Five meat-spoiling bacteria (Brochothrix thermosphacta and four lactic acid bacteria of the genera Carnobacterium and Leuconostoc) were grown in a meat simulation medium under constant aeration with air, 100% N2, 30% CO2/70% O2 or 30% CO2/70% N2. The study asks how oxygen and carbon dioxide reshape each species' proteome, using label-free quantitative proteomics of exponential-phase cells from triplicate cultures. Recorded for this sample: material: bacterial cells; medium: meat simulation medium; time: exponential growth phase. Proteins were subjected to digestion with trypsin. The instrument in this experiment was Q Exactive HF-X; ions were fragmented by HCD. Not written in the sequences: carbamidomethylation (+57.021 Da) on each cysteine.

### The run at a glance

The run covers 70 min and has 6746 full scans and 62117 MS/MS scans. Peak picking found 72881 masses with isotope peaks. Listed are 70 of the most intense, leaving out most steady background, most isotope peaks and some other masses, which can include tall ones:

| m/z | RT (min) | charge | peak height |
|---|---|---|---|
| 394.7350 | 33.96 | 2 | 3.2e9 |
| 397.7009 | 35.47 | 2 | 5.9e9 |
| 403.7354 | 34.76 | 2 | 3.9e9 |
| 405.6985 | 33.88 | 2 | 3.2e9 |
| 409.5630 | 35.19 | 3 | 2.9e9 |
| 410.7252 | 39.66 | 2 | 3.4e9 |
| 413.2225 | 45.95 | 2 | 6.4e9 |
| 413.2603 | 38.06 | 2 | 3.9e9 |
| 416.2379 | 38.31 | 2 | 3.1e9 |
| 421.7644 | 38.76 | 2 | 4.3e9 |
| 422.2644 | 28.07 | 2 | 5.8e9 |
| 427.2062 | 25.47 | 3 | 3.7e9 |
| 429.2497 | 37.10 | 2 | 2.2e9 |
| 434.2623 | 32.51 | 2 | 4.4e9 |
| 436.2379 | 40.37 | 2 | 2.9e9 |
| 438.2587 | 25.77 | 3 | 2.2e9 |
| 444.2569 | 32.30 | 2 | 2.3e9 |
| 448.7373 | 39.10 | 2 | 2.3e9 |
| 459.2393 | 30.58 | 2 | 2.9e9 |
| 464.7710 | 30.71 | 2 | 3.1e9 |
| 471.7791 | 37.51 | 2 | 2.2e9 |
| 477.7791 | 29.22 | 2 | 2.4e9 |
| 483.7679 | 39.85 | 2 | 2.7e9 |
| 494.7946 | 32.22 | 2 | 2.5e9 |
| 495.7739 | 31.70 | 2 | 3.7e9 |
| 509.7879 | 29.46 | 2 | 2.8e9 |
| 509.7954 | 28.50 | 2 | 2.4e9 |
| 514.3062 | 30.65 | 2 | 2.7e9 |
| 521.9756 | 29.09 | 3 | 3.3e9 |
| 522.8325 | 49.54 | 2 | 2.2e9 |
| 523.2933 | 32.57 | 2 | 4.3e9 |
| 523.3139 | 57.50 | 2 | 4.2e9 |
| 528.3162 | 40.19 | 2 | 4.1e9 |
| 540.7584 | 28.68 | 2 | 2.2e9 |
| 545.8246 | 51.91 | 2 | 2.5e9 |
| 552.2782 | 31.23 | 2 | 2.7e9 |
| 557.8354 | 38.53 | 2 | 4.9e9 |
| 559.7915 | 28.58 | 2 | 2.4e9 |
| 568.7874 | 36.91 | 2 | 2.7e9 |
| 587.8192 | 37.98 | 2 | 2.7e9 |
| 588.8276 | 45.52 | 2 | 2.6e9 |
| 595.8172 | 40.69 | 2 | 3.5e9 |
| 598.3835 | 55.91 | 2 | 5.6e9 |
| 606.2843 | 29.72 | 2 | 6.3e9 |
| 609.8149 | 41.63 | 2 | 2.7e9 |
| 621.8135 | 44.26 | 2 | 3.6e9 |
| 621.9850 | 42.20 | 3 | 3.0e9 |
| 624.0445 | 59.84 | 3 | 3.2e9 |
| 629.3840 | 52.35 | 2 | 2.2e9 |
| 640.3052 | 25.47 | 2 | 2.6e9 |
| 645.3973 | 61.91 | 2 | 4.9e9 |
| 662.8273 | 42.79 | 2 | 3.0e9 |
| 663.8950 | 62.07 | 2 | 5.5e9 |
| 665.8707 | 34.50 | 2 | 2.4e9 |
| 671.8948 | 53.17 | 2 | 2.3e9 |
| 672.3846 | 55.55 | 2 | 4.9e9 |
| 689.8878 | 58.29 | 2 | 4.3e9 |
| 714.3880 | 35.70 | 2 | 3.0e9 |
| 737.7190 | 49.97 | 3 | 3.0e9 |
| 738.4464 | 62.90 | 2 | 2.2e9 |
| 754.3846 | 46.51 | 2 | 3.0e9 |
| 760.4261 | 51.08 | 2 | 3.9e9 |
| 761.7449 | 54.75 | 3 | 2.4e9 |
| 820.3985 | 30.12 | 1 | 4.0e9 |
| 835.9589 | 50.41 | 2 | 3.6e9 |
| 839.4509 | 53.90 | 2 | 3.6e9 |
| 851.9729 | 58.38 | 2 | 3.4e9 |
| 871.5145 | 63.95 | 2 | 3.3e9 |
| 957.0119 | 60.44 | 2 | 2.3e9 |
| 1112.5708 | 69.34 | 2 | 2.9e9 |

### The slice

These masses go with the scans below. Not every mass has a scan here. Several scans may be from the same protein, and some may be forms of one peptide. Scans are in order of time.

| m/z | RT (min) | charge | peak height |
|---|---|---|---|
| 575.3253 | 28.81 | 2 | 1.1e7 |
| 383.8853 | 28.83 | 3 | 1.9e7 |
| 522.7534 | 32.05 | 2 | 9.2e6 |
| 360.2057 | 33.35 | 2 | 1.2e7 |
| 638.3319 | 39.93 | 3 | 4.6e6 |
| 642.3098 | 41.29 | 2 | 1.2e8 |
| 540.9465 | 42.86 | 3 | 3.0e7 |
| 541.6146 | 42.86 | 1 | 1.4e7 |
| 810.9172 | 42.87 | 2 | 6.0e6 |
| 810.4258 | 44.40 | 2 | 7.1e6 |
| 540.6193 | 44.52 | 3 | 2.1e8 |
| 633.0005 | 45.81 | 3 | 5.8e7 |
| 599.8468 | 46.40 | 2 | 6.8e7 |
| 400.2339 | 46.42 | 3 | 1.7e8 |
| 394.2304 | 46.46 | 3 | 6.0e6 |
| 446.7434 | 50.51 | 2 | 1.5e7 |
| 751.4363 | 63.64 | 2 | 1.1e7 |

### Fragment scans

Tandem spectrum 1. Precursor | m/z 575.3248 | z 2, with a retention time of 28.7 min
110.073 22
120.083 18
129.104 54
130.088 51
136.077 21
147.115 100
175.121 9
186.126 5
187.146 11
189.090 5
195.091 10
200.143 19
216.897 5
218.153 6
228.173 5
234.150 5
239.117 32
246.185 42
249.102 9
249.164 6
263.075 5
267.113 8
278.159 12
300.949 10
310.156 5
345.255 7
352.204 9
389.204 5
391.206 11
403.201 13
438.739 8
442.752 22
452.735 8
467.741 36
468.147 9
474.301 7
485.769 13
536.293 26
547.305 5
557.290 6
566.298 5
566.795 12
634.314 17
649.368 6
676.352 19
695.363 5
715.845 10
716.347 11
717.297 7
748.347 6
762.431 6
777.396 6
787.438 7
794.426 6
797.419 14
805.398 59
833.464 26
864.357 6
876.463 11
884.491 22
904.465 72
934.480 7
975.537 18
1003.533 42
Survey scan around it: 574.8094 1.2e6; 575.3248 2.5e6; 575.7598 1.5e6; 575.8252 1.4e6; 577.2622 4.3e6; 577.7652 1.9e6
Candidate: YLRQDEVVK [good]
Fragment ions: 147.115 y1 | 246.185 y2 | 345.255 y3 | 474.301 y4 | 676.352 b5 | 805.398 b6 | 403.201 b6^2 | 904.465 b7 | 452.735 b7^2 | 1003.533 b8 | 129.104 y1-H2O | 130.088 y1-NH3 | 228.173 y2-H2O | 249.164 a2 | 777.396 a6 | 975.537 a8 | 136.077 immonium Y

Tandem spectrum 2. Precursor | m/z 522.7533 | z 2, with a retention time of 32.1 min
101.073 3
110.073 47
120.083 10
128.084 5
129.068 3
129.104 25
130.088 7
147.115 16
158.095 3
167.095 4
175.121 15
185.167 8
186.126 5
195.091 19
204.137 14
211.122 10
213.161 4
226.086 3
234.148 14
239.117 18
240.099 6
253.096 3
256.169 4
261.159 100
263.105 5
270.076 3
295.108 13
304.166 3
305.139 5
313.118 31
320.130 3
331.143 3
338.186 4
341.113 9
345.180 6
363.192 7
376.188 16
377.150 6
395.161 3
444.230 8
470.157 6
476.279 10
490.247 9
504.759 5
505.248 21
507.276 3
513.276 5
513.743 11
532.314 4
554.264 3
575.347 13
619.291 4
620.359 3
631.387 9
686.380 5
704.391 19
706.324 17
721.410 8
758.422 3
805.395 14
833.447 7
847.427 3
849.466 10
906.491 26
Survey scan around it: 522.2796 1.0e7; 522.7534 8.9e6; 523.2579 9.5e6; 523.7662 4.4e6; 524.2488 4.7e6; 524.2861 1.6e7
Candidate: (pyro)-QQVSEWER [good]
Fragment ions: 175.121 y1 | 304.166 y2 | 490.247 y3 | 619.291 y4 | 706.324 y5 | 805.395 y6 | 240.099 b2 | 158.095 y1-NH3 | 513.743 precursor-H2O^2 | 101.073 immonium Q
Apparently also in the isolation window: HGQTLFNAR (2+), giving 195.091 b2 | 507.276 y4 | 620.359 y5 | 721.410 y6 | 849.466 y7 | 906.491 y8

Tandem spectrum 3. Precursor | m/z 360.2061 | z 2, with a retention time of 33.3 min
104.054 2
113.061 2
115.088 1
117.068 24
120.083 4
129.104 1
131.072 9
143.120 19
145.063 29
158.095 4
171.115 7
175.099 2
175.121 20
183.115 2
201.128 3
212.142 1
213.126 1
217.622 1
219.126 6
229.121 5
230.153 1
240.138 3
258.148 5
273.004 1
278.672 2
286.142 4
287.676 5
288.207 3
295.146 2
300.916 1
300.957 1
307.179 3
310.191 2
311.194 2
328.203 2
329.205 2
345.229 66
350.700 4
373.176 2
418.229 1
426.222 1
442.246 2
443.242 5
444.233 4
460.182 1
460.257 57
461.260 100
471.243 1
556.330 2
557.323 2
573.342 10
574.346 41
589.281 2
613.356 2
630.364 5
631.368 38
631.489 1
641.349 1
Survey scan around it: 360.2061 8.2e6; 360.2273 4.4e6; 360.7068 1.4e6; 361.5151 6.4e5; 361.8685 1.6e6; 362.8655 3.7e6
Candidate: SGLDGIR at M+2 [firm]
Fragment ions: 175.121 y1 | 288.207 y2 | 345.229 y3 | 460.257 y4 | 573.342 y5 | 630.364 y6 | 145.063 b2 | 258.148 b3 | 373.176 b4 | 158.095 y1-NH3 | 328.203 y3-NH3 | 442.246 y4-H2O | 240.138 b3-H2O | 117.068 a2 | 230.153 a3 | 143.120 internal-GL-CO | 171.115 internal-GL | 201.128 internal-LD-CO | 229.121 internal-LD | 286.142 internal-GLD | 574.346 y5 iso1 | 631.368 y6 iso1

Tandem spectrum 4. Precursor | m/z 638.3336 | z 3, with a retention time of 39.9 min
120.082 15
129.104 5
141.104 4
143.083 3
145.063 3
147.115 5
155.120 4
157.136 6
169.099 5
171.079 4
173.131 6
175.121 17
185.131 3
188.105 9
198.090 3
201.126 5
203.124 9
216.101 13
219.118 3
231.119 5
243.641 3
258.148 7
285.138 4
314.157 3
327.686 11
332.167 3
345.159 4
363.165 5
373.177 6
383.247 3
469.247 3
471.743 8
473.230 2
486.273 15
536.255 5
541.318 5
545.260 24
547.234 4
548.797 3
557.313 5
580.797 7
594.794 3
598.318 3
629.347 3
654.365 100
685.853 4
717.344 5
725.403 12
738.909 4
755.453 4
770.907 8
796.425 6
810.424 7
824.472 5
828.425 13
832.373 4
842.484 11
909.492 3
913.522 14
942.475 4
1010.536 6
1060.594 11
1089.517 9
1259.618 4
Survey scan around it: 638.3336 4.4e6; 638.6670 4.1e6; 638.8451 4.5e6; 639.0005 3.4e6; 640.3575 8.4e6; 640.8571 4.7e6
Candidate: SGLDGIRNEM(ox)VAPAPVDR [firm]
Fragment ions: 175.121 y1 | 486.273 y4 | 243.641 y4^2 | 557.313 y5 | 654.365 y6 | 327.686 y6^2 | 725.403 y7 | 824.472 y8 | 685.853 y12^2 | 770.907 y14^2 | 828.425 y15^2 | 145.063 b2 | 258.148 b3 | 373.177 b4 | 942.475 b9 | 471.743 b9^2 | 1089.517 b10 | 545.260 b10^2 | 594.794 b11^2 | 1259.618 b12 | 469.247 y4-NH3 | 738.909 y14-CH4SO^2 | 796.425 y15-CH4SO^2 | 536.255 b10-H2O^2 | 141.104 internal-AP-CO | 169.099 internal-AP | 547.234 internal-RNEM(ox)

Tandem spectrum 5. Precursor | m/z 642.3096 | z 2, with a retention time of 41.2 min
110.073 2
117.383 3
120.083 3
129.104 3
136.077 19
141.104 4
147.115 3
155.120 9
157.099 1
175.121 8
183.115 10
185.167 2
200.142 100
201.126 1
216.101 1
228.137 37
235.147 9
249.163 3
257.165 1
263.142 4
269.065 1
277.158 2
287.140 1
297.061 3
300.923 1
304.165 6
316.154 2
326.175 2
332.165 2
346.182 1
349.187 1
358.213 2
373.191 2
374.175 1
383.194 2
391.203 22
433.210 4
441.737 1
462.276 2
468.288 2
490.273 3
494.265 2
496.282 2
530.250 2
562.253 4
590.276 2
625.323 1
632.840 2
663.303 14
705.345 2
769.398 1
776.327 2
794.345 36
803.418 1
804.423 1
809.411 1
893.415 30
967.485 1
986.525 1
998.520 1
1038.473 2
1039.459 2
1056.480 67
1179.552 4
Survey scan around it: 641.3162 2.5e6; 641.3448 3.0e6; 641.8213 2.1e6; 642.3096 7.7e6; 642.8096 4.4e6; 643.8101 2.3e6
Candidate: NIYVMTEEER [firm]
Fragment ions: 175.121 y1 | 304.165 y2 | 433.210 y3 | 562.253 y4 | 663.303 y5 | 794.345 y6 | 893.415 y7 | 1056.480 y8 | 228.137 b2 | 391.203 b3 | 490.273 b4 | 287.140 y2-NH3 | 776.327 y6-H2O | 1038.473 y8-H2O | 1039.459 y8-NH3 | 373.191 b3-H2O | 374.175 b3-NH3 | 200.142 a2 | 462.276 a4 | 235.147 internal-YV-CO | 249.163 internal-IY-CO | 263.142 internal-YV | 277.158 internal-IY | 136.077 immonium Y

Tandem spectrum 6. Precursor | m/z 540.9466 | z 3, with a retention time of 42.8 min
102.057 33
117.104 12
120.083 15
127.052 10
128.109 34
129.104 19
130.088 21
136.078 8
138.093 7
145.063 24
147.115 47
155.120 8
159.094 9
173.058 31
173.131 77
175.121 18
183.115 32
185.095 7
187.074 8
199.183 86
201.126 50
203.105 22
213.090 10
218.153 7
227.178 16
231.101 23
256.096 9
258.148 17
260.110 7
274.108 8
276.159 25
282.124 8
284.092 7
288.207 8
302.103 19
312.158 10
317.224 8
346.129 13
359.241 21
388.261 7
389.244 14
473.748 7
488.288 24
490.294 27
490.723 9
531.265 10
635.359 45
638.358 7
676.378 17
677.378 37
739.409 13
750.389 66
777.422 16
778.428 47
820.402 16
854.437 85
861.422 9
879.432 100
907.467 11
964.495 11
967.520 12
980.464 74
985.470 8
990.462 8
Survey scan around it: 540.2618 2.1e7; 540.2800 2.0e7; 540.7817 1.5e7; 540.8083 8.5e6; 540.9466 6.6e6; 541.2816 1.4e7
Candidate: AGLGSHIYNN(deam)FVEAK [speculative]; or AGLGSHIYN(deam)NFVEAK [speculative]
Positional isomers that this scan does not fully resolve.
Fragment ions, taking the likeliest candidate: 147.115 y1 | 218.153 y2 | 985.470 y8 | 129.104 y1-H2O | 130.088 y1-NH3 | 201.126 y2-NH3 | 120.083 immonium F | 136.078 immonium Y

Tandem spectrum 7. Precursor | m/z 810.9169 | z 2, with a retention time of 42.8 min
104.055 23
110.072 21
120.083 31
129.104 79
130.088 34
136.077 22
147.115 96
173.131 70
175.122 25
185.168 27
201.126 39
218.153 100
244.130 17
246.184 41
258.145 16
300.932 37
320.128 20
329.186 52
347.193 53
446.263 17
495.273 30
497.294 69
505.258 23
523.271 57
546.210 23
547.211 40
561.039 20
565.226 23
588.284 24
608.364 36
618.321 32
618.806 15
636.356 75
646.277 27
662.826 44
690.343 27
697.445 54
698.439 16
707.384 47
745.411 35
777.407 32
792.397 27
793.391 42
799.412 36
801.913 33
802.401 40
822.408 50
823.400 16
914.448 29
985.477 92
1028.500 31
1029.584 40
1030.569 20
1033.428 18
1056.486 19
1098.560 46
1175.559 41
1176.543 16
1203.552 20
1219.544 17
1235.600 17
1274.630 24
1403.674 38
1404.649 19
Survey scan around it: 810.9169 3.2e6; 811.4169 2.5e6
Candidate: AGLGSHIYN(deam)NFVEAK [firm]
Fragment ions: 147.115 y1 | 218.153 y2 | 347.193 y3 | 446.263 y4 | 707.384 y6 | 822.408 y7 | 985.477 y8 | 1098.560 y9 | 1235.600 y10 | 618.321 y10^2 | 690.343 y12^2 | 523.271 b6 | 636.356 b7 | 799.412 b8 | 914.448 b9 | 1028.500 b10 | 1175.559 b11 | 588.284 b11^2 | 1274.630 b12 | 1403.674 b13 | 129.104 y1-H2O | 130.088 y1-NH3 | 201.126 y2-NH3 | 329.186 y3-H2O | 505.258 b6-H2O | 495.273 a6 | 801.913 precursor-H2O^2 | 802.401 precursor-NH3^2 | 110.072 immonium H | 120.083 immonium F | 136.077 immonium Y

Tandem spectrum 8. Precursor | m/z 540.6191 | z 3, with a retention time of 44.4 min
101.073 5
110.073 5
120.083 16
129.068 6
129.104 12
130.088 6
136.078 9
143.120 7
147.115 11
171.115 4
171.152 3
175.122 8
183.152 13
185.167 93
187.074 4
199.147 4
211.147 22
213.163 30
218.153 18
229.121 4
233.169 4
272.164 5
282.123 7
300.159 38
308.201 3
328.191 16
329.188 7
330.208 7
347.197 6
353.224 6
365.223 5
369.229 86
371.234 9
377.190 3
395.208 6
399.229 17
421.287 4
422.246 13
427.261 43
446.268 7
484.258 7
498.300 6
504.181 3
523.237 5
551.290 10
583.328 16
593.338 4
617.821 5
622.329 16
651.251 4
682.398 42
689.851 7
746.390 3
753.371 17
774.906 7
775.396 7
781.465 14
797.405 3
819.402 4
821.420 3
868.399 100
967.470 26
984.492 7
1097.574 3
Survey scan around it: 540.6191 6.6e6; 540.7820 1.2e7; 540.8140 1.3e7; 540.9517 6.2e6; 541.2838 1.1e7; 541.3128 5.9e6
Relative to scan 7, the neutral mass is about 0.98 Da lighter. Shared peaks include that scan's y1, y2, y3 and y4. Shifted by that mass, divided by the ion's charge: that scan's y7 to 821.420, y8 to 984.492, y9 to 1097.574, y10^2 to 617.821, y12^2 to 689.851.
Candidate: AGLGSHIYNNFVEAK [firm]
Fragment ions: 147.115 y1 | 218.153 y2 | 347.197 y3 | 446.268 y4 | 593.338 y5 | 821.420 y7 | 984.492 y8 | 1097.574 y9 | 617.821 y10^2 | 689.851 y12^2 | 746.390 y13^2 | 774.906 y14^2 | 129.068 b2 | 129.104 y1-H2O | 130.088 y1-NH3 | 329.188 y3-H2O | 967.470 y8-NH3 | 101.073 a2 | 110.073 immonium H | 120.083 immonium F | 136.078 immonium Y
Apparently also in the isolation window: IVDMAEGFAK (2+), giving 213.163 b2 | 328.191 b3 | 365.223 y3 | 422.246 y4 | 551.290 y5 | 622.329 y6 | 753.371 y7 | 868.399 y8

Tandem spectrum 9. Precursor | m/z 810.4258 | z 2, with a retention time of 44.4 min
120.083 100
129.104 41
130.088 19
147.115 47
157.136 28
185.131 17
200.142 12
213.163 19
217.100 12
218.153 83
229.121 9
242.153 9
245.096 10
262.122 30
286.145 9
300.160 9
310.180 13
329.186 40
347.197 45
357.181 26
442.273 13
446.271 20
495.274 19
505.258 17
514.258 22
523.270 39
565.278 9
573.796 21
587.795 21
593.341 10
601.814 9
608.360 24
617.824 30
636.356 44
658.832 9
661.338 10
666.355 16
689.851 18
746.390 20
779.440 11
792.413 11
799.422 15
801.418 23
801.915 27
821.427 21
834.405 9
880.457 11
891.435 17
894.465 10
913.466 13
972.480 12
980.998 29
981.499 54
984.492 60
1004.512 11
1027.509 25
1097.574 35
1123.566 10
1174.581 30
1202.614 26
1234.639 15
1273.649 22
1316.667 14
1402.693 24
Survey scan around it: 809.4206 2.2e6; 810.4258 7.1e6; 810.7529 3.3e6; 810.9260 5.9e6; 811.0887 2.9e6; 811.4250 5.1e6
The same neutral mass as scan 8, in a different charge state and at about the same time. The peaks in common include scan 8's y4, y5, y7, y8, y9, y10^2, y12^2 and y13^2.
Candidate: AGLGSHIYNNFVEAK [firm]
Fragment ions: 147.115 y1 | 218.153 y2 | 347.197 y3 | 446.271 y4 | 593.341 y5 | 821.427 y7 | 984.492 y8 | 1097.574 y9 | 1234.639 y10 | 617.824 y10^2 | 661.338 y11^2 | 689.851 y12^2 | 746.390 y13^2 | 242.153 b3 | 523.270 b6 | 636.356 b7 | 799.422 b8 | 913.466 b9 | 1027.509 b10 | 514.258 b10^2 | 1174.581 b11 | 587.795 b11^2 | 1273.649 b12 | 1402.693 b13 | 129.104 y1-H2O | 130.088 y1-NH3 | 200.142 y2-H2O | 329.186 y3-H2O | 505.258 b6-H2O | 495.274 a6 | 608.360 a7 | 801.418 precursor-H2O^2 | 801.915 precursor-NH3^2 | 229.121 internal-VE | 262.122 internal-NF | 300.160 internal-VEA | 120.083 immonium F

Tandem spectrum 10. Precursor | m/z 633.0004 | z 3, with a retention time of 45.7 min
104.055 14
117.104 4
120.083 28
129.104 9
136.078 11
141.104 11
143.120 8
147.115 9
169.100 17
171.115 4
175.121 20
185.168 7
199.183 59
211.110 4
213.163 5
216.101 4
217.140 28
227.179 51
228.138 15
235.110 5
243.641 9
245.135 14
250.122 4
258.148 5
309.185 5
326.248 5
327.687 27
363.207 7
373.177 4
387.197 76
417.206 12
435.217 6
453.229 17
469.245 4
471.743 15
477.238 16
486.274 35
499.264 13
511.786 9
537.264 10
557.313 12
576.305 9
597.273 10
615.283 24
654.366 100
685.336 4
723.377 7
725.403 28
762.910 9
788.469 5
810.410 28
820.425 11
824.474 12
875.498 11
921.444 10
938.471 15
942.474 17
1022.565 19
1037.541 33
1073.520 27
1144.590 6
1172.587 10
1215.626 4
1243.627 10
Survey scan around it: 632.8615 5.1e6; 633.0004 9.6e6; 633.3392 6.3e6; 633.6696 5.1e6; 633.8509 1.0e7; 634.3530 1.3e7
Against scan 4, the neutral mass is about 16.00 Da lighter. Recurring here: scan 4's y1, y4, y4^2, y5, y6, y6^2, y7 and y8. Moved by the same mass, divided by the ion's charge: that scan's b10 to 1073.520, b10^2 to 537.264, b12 to 1243.627, y14^2 to 762.910, y15^2 to 820.425.
Candidate: SGLDGIRNEMVAPAPVDR [firm]
Fragment ions: 175.121 y1 | 486.274 y4 | 243.641 y4^2 | 557.313 y5 | 654.366 y6 | 327.687 y6^2 | 725.403 y7 | 363.207 y7^2 | 824.474 y8 | 762.910 y14^2 | 820.425 y15^2 | 258.148 b3 | 373.177 b4 | 942.474 b9 | 471.743 b9^2 | 1073.520 b10 | 537.264 b10^2 | 1172.587 b11 | 1243.627 b12 | 469.245 y4-NH3 | 1144.590 a11 | 1215.626 a12 | 104.055 immonium M
Apparently also in the isolation window: IIVQSFVGGTDK (2+), giving 147.115 y1 | 227.179 b2 | 326.248 b3 | 477.238 y5 | 576.305 y6 | 723.377 y7 | 810.410 y8 | 938.471 y9 | 1037.541 y10

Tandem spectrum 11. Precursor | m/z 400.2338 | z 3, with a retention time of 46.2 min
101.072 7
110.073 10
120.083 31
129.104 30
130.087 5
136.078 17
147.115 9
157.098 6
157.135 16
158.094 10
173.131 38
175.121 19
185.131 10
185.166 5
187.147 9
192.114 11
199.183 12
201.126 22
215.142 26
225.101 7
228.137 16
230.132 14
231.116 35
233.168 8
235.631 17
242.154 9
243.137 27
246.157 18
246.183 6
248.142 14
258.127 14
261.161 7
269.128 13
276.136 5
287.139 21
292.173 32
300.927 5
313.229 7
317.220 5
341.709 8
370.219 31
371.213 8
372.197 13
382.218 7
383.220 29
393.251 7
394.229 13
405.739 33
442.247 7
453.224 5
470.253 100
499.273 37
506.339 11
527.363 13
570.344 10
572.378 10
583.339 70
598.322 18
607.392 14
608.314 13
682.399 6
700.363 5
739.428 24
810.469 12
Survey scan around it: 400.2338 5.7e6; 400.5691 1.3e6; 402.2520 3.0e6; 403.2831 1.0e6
Candidate: QFLAGVLSHAR [firm]
Fragment ions: 175.121 y1 | 246.157 y2 | 383.220 y3 | 192.114 y3^2 | 470.253 y4 | 235.631 y4^2 | 583.339 y5 | 292.173 y5^2 | 341.709 y6^2 | 739.428 y7 | 370.219 y7^2 | 810.469 y8 | 405.739 y8^2 | 276.136 b2 | 158.094 y1-NH3 | 453.224 y4-NH3 | 258.127 b2-H2O | 371.213 b3-H2O | 372.197 b3-NH3 | 442.247 b4-H2O | 499.273 b5-H2O | 101.072 a1 | 248.142 a2 | 394.229 precursor-H2O^3 | 129.104 internal-GV-CO | 157.098 internal-GV | 157.135 internal-LA-CO | 173.131 internal-LS-CO | 185.131 internal-LA | 201.126 internal-LS | 225.101 internal-SH | 228.137 internal-AGV | 233.168 internal-FL-CO | 242.154 internal-LAG | 261.161 internal-FL | 110.073 immonium H | 120.083 immonium F

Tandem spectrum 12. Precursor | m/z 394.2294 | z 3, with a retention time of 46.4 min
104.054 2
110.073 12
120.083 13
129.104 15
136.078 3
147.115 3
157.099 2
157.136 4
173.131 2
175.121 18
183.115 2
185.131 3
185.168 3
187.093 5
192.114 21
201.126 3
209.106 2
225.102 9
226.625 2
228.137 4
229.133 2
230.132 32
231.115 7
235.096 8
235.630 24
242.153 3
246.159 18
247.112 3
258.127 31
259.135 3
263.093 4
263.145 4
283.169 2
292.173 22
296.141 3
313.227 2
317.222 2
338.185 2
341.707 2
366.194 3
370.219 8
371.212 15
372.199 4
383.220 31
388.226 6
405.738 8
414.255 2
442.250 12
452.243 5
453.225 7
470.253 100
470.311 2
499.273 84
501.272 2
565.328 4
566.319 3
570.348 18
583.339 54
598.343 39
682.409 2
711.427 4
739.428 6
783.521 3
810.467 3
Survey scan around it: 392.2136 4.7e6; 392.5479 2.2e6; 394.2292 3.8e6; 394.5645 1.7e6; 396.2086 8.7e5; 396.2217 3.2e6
Candidate: unknown

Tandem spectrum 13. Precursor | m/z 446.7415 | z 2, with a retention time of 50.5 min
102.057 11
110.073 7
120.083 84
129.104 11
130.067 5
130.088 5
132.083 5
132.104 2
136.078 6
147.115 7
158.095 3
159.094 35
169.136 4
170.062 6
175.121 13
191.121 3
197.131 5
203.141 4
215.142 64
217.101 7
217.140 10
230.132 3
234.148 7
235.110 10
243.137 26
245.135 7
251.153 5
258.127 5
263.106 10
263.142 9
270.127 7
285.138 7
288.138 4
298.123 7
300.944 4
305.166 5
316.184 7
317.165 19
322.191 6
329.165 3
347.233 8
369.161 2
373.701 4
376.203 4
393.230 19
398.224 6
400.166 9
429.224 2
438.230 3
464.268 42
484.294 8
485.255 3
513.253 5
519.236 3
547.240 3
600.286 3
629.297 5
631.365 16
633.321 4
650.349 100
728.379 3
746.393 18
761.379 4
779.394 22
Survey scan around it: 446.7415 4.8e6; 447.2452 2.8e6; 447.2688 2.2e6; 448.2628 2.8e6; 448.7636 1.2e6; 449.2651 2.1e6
Candidate: LEWAAFR [tentative]; or IEWAAFR [tentative]
The I/L forms fit the peaks equally well.
Fragment ions, taking the likeliest candidate: 175.121 y1 | 322.191 y2 | 393.230 y3 | 464.268 y4 | 650.349 y5 | 779.394 y6 | 243.137 b2 | 429.224 b3 | 158.095 y1-NH3 | 305.166 y2-NH3 | 376.203 y3-NH3 | 633.321 y5-NH3 | 317.165 y5-NH3^2 | 761.379 y6-H2O | 215.142 a2 | 438.230 precursor-NH3^2 | 230.132 internal-WA-CO | 258.127 internal-WA | 329.165 internal-WAA | 102.057 immonium E | 120.083 immonium F | 159.094 immonium W

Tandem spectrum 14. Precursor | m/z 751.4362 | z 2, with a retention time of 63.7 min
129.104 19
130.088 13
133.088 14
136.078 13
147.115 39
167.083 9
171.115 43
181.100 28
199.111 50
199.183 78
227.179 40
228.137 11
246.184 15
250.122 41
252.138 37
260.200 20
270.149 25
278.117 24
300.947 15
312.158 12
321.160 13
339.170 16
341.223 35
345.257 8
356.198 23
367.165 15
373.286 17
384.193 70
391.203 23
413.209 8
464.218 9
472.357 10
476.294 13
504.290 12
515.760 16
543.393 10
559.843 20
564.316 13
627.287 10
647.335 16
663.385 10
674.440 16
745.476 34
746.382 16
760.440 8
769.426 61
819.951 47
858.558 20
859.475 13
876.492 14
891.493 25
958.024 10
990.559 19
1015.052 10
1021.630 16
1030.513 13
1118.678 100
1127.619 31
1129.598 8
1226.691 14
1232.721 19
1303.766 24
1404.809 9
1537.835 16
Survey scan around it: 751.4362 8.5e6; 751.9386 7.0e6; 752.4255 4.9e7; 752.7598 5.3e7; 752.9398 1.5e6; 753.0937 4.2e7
Candidate: PTANPYLAMAVLLK [firm]
Fragment ions: 147.115 y1 | 260.200 y2 | 373.286 y3 | 472.357 y4 | 543.393 y5 | 674.440 y6 | 745.476 y7 | 858.558 y8 | 1021.630 y9 | 1118.678 y10 | 559.843 y10^2 | 1232.721 y11 | 1303.766 y12 | 1404.809 y13 | 199.111 b2 | 270.149 b3 | 384.193 b4 | 1030.513 b10 | 129.104 y1-H2O | 130.088 y1-NH3 | 181.100 b2-H2O | 252.138 b3-H2O | 367.165 b4-NH3 | 464.218 b5-NH3 | 627.287 b6-NH3 | 171.115 a2 | 356.198 a4 | 199.183 internal-LL-CO | 227.179 internal-LL | 647.335 internal-PYLAMA | 136.078 immonium Y

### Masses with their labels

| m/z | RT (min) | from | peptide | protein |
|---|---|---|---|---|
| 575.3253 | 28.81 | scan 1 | YLRQDEVVK | glnA |
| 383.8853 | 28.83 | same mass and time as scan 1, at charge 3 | YLRQDEVVK | glnA |
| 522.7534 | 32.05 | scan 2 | (pyro)-QQVSEWER | glnA |
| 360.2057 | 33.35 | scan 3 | SGLDGIR at M+2 | glnA |
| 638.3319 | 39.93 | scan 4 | SGLDGIRNEM(ox)VAPAPVDR | glnA |
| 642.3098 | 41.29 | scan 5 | NIYVMTEEER | glnA |
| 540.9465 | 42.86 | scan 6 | AGLGSHIYNN(deam)FVEAK (only a guess) | glnA, if the peptide is right |
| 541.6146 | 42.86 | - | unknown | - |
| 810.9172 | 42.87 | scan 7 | AGLGSHIYN(deam)NFVEAK | glnA |
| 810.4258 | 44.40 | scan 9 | AGLGSHIYNNFVEAK | glnA |
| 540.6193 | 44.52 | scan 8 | AGLGSHIYNNFVEAK | glnA |
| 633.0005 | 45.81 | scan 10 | SGLDGIRNEMVAPAPVDR | glnA |
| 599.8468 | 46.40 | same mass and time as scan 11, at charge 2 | QFLAGVLSHAR | glnA |
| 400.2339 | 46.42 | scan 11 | QFLAGVLSHAR | glnA |
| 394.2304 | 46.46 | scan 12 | unknown | - |
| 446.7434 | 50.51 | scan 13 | LEWAAFR (I or L uncertain) | glnA |
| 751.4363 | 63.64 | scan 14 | PTANPYLAMAVLLK | glnA |

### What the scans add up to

- Scans 1, 2, 3, 4, 5, 7, 8, 9, 10, 11, 13 and 14: 9 peptides of Glutamine synthetase (glnA, A0AAW8RGU0). These scans cover residues 273-283, 339-380, 398-421 and 423-437 of its 444 residues. Scan 6 may belong here too.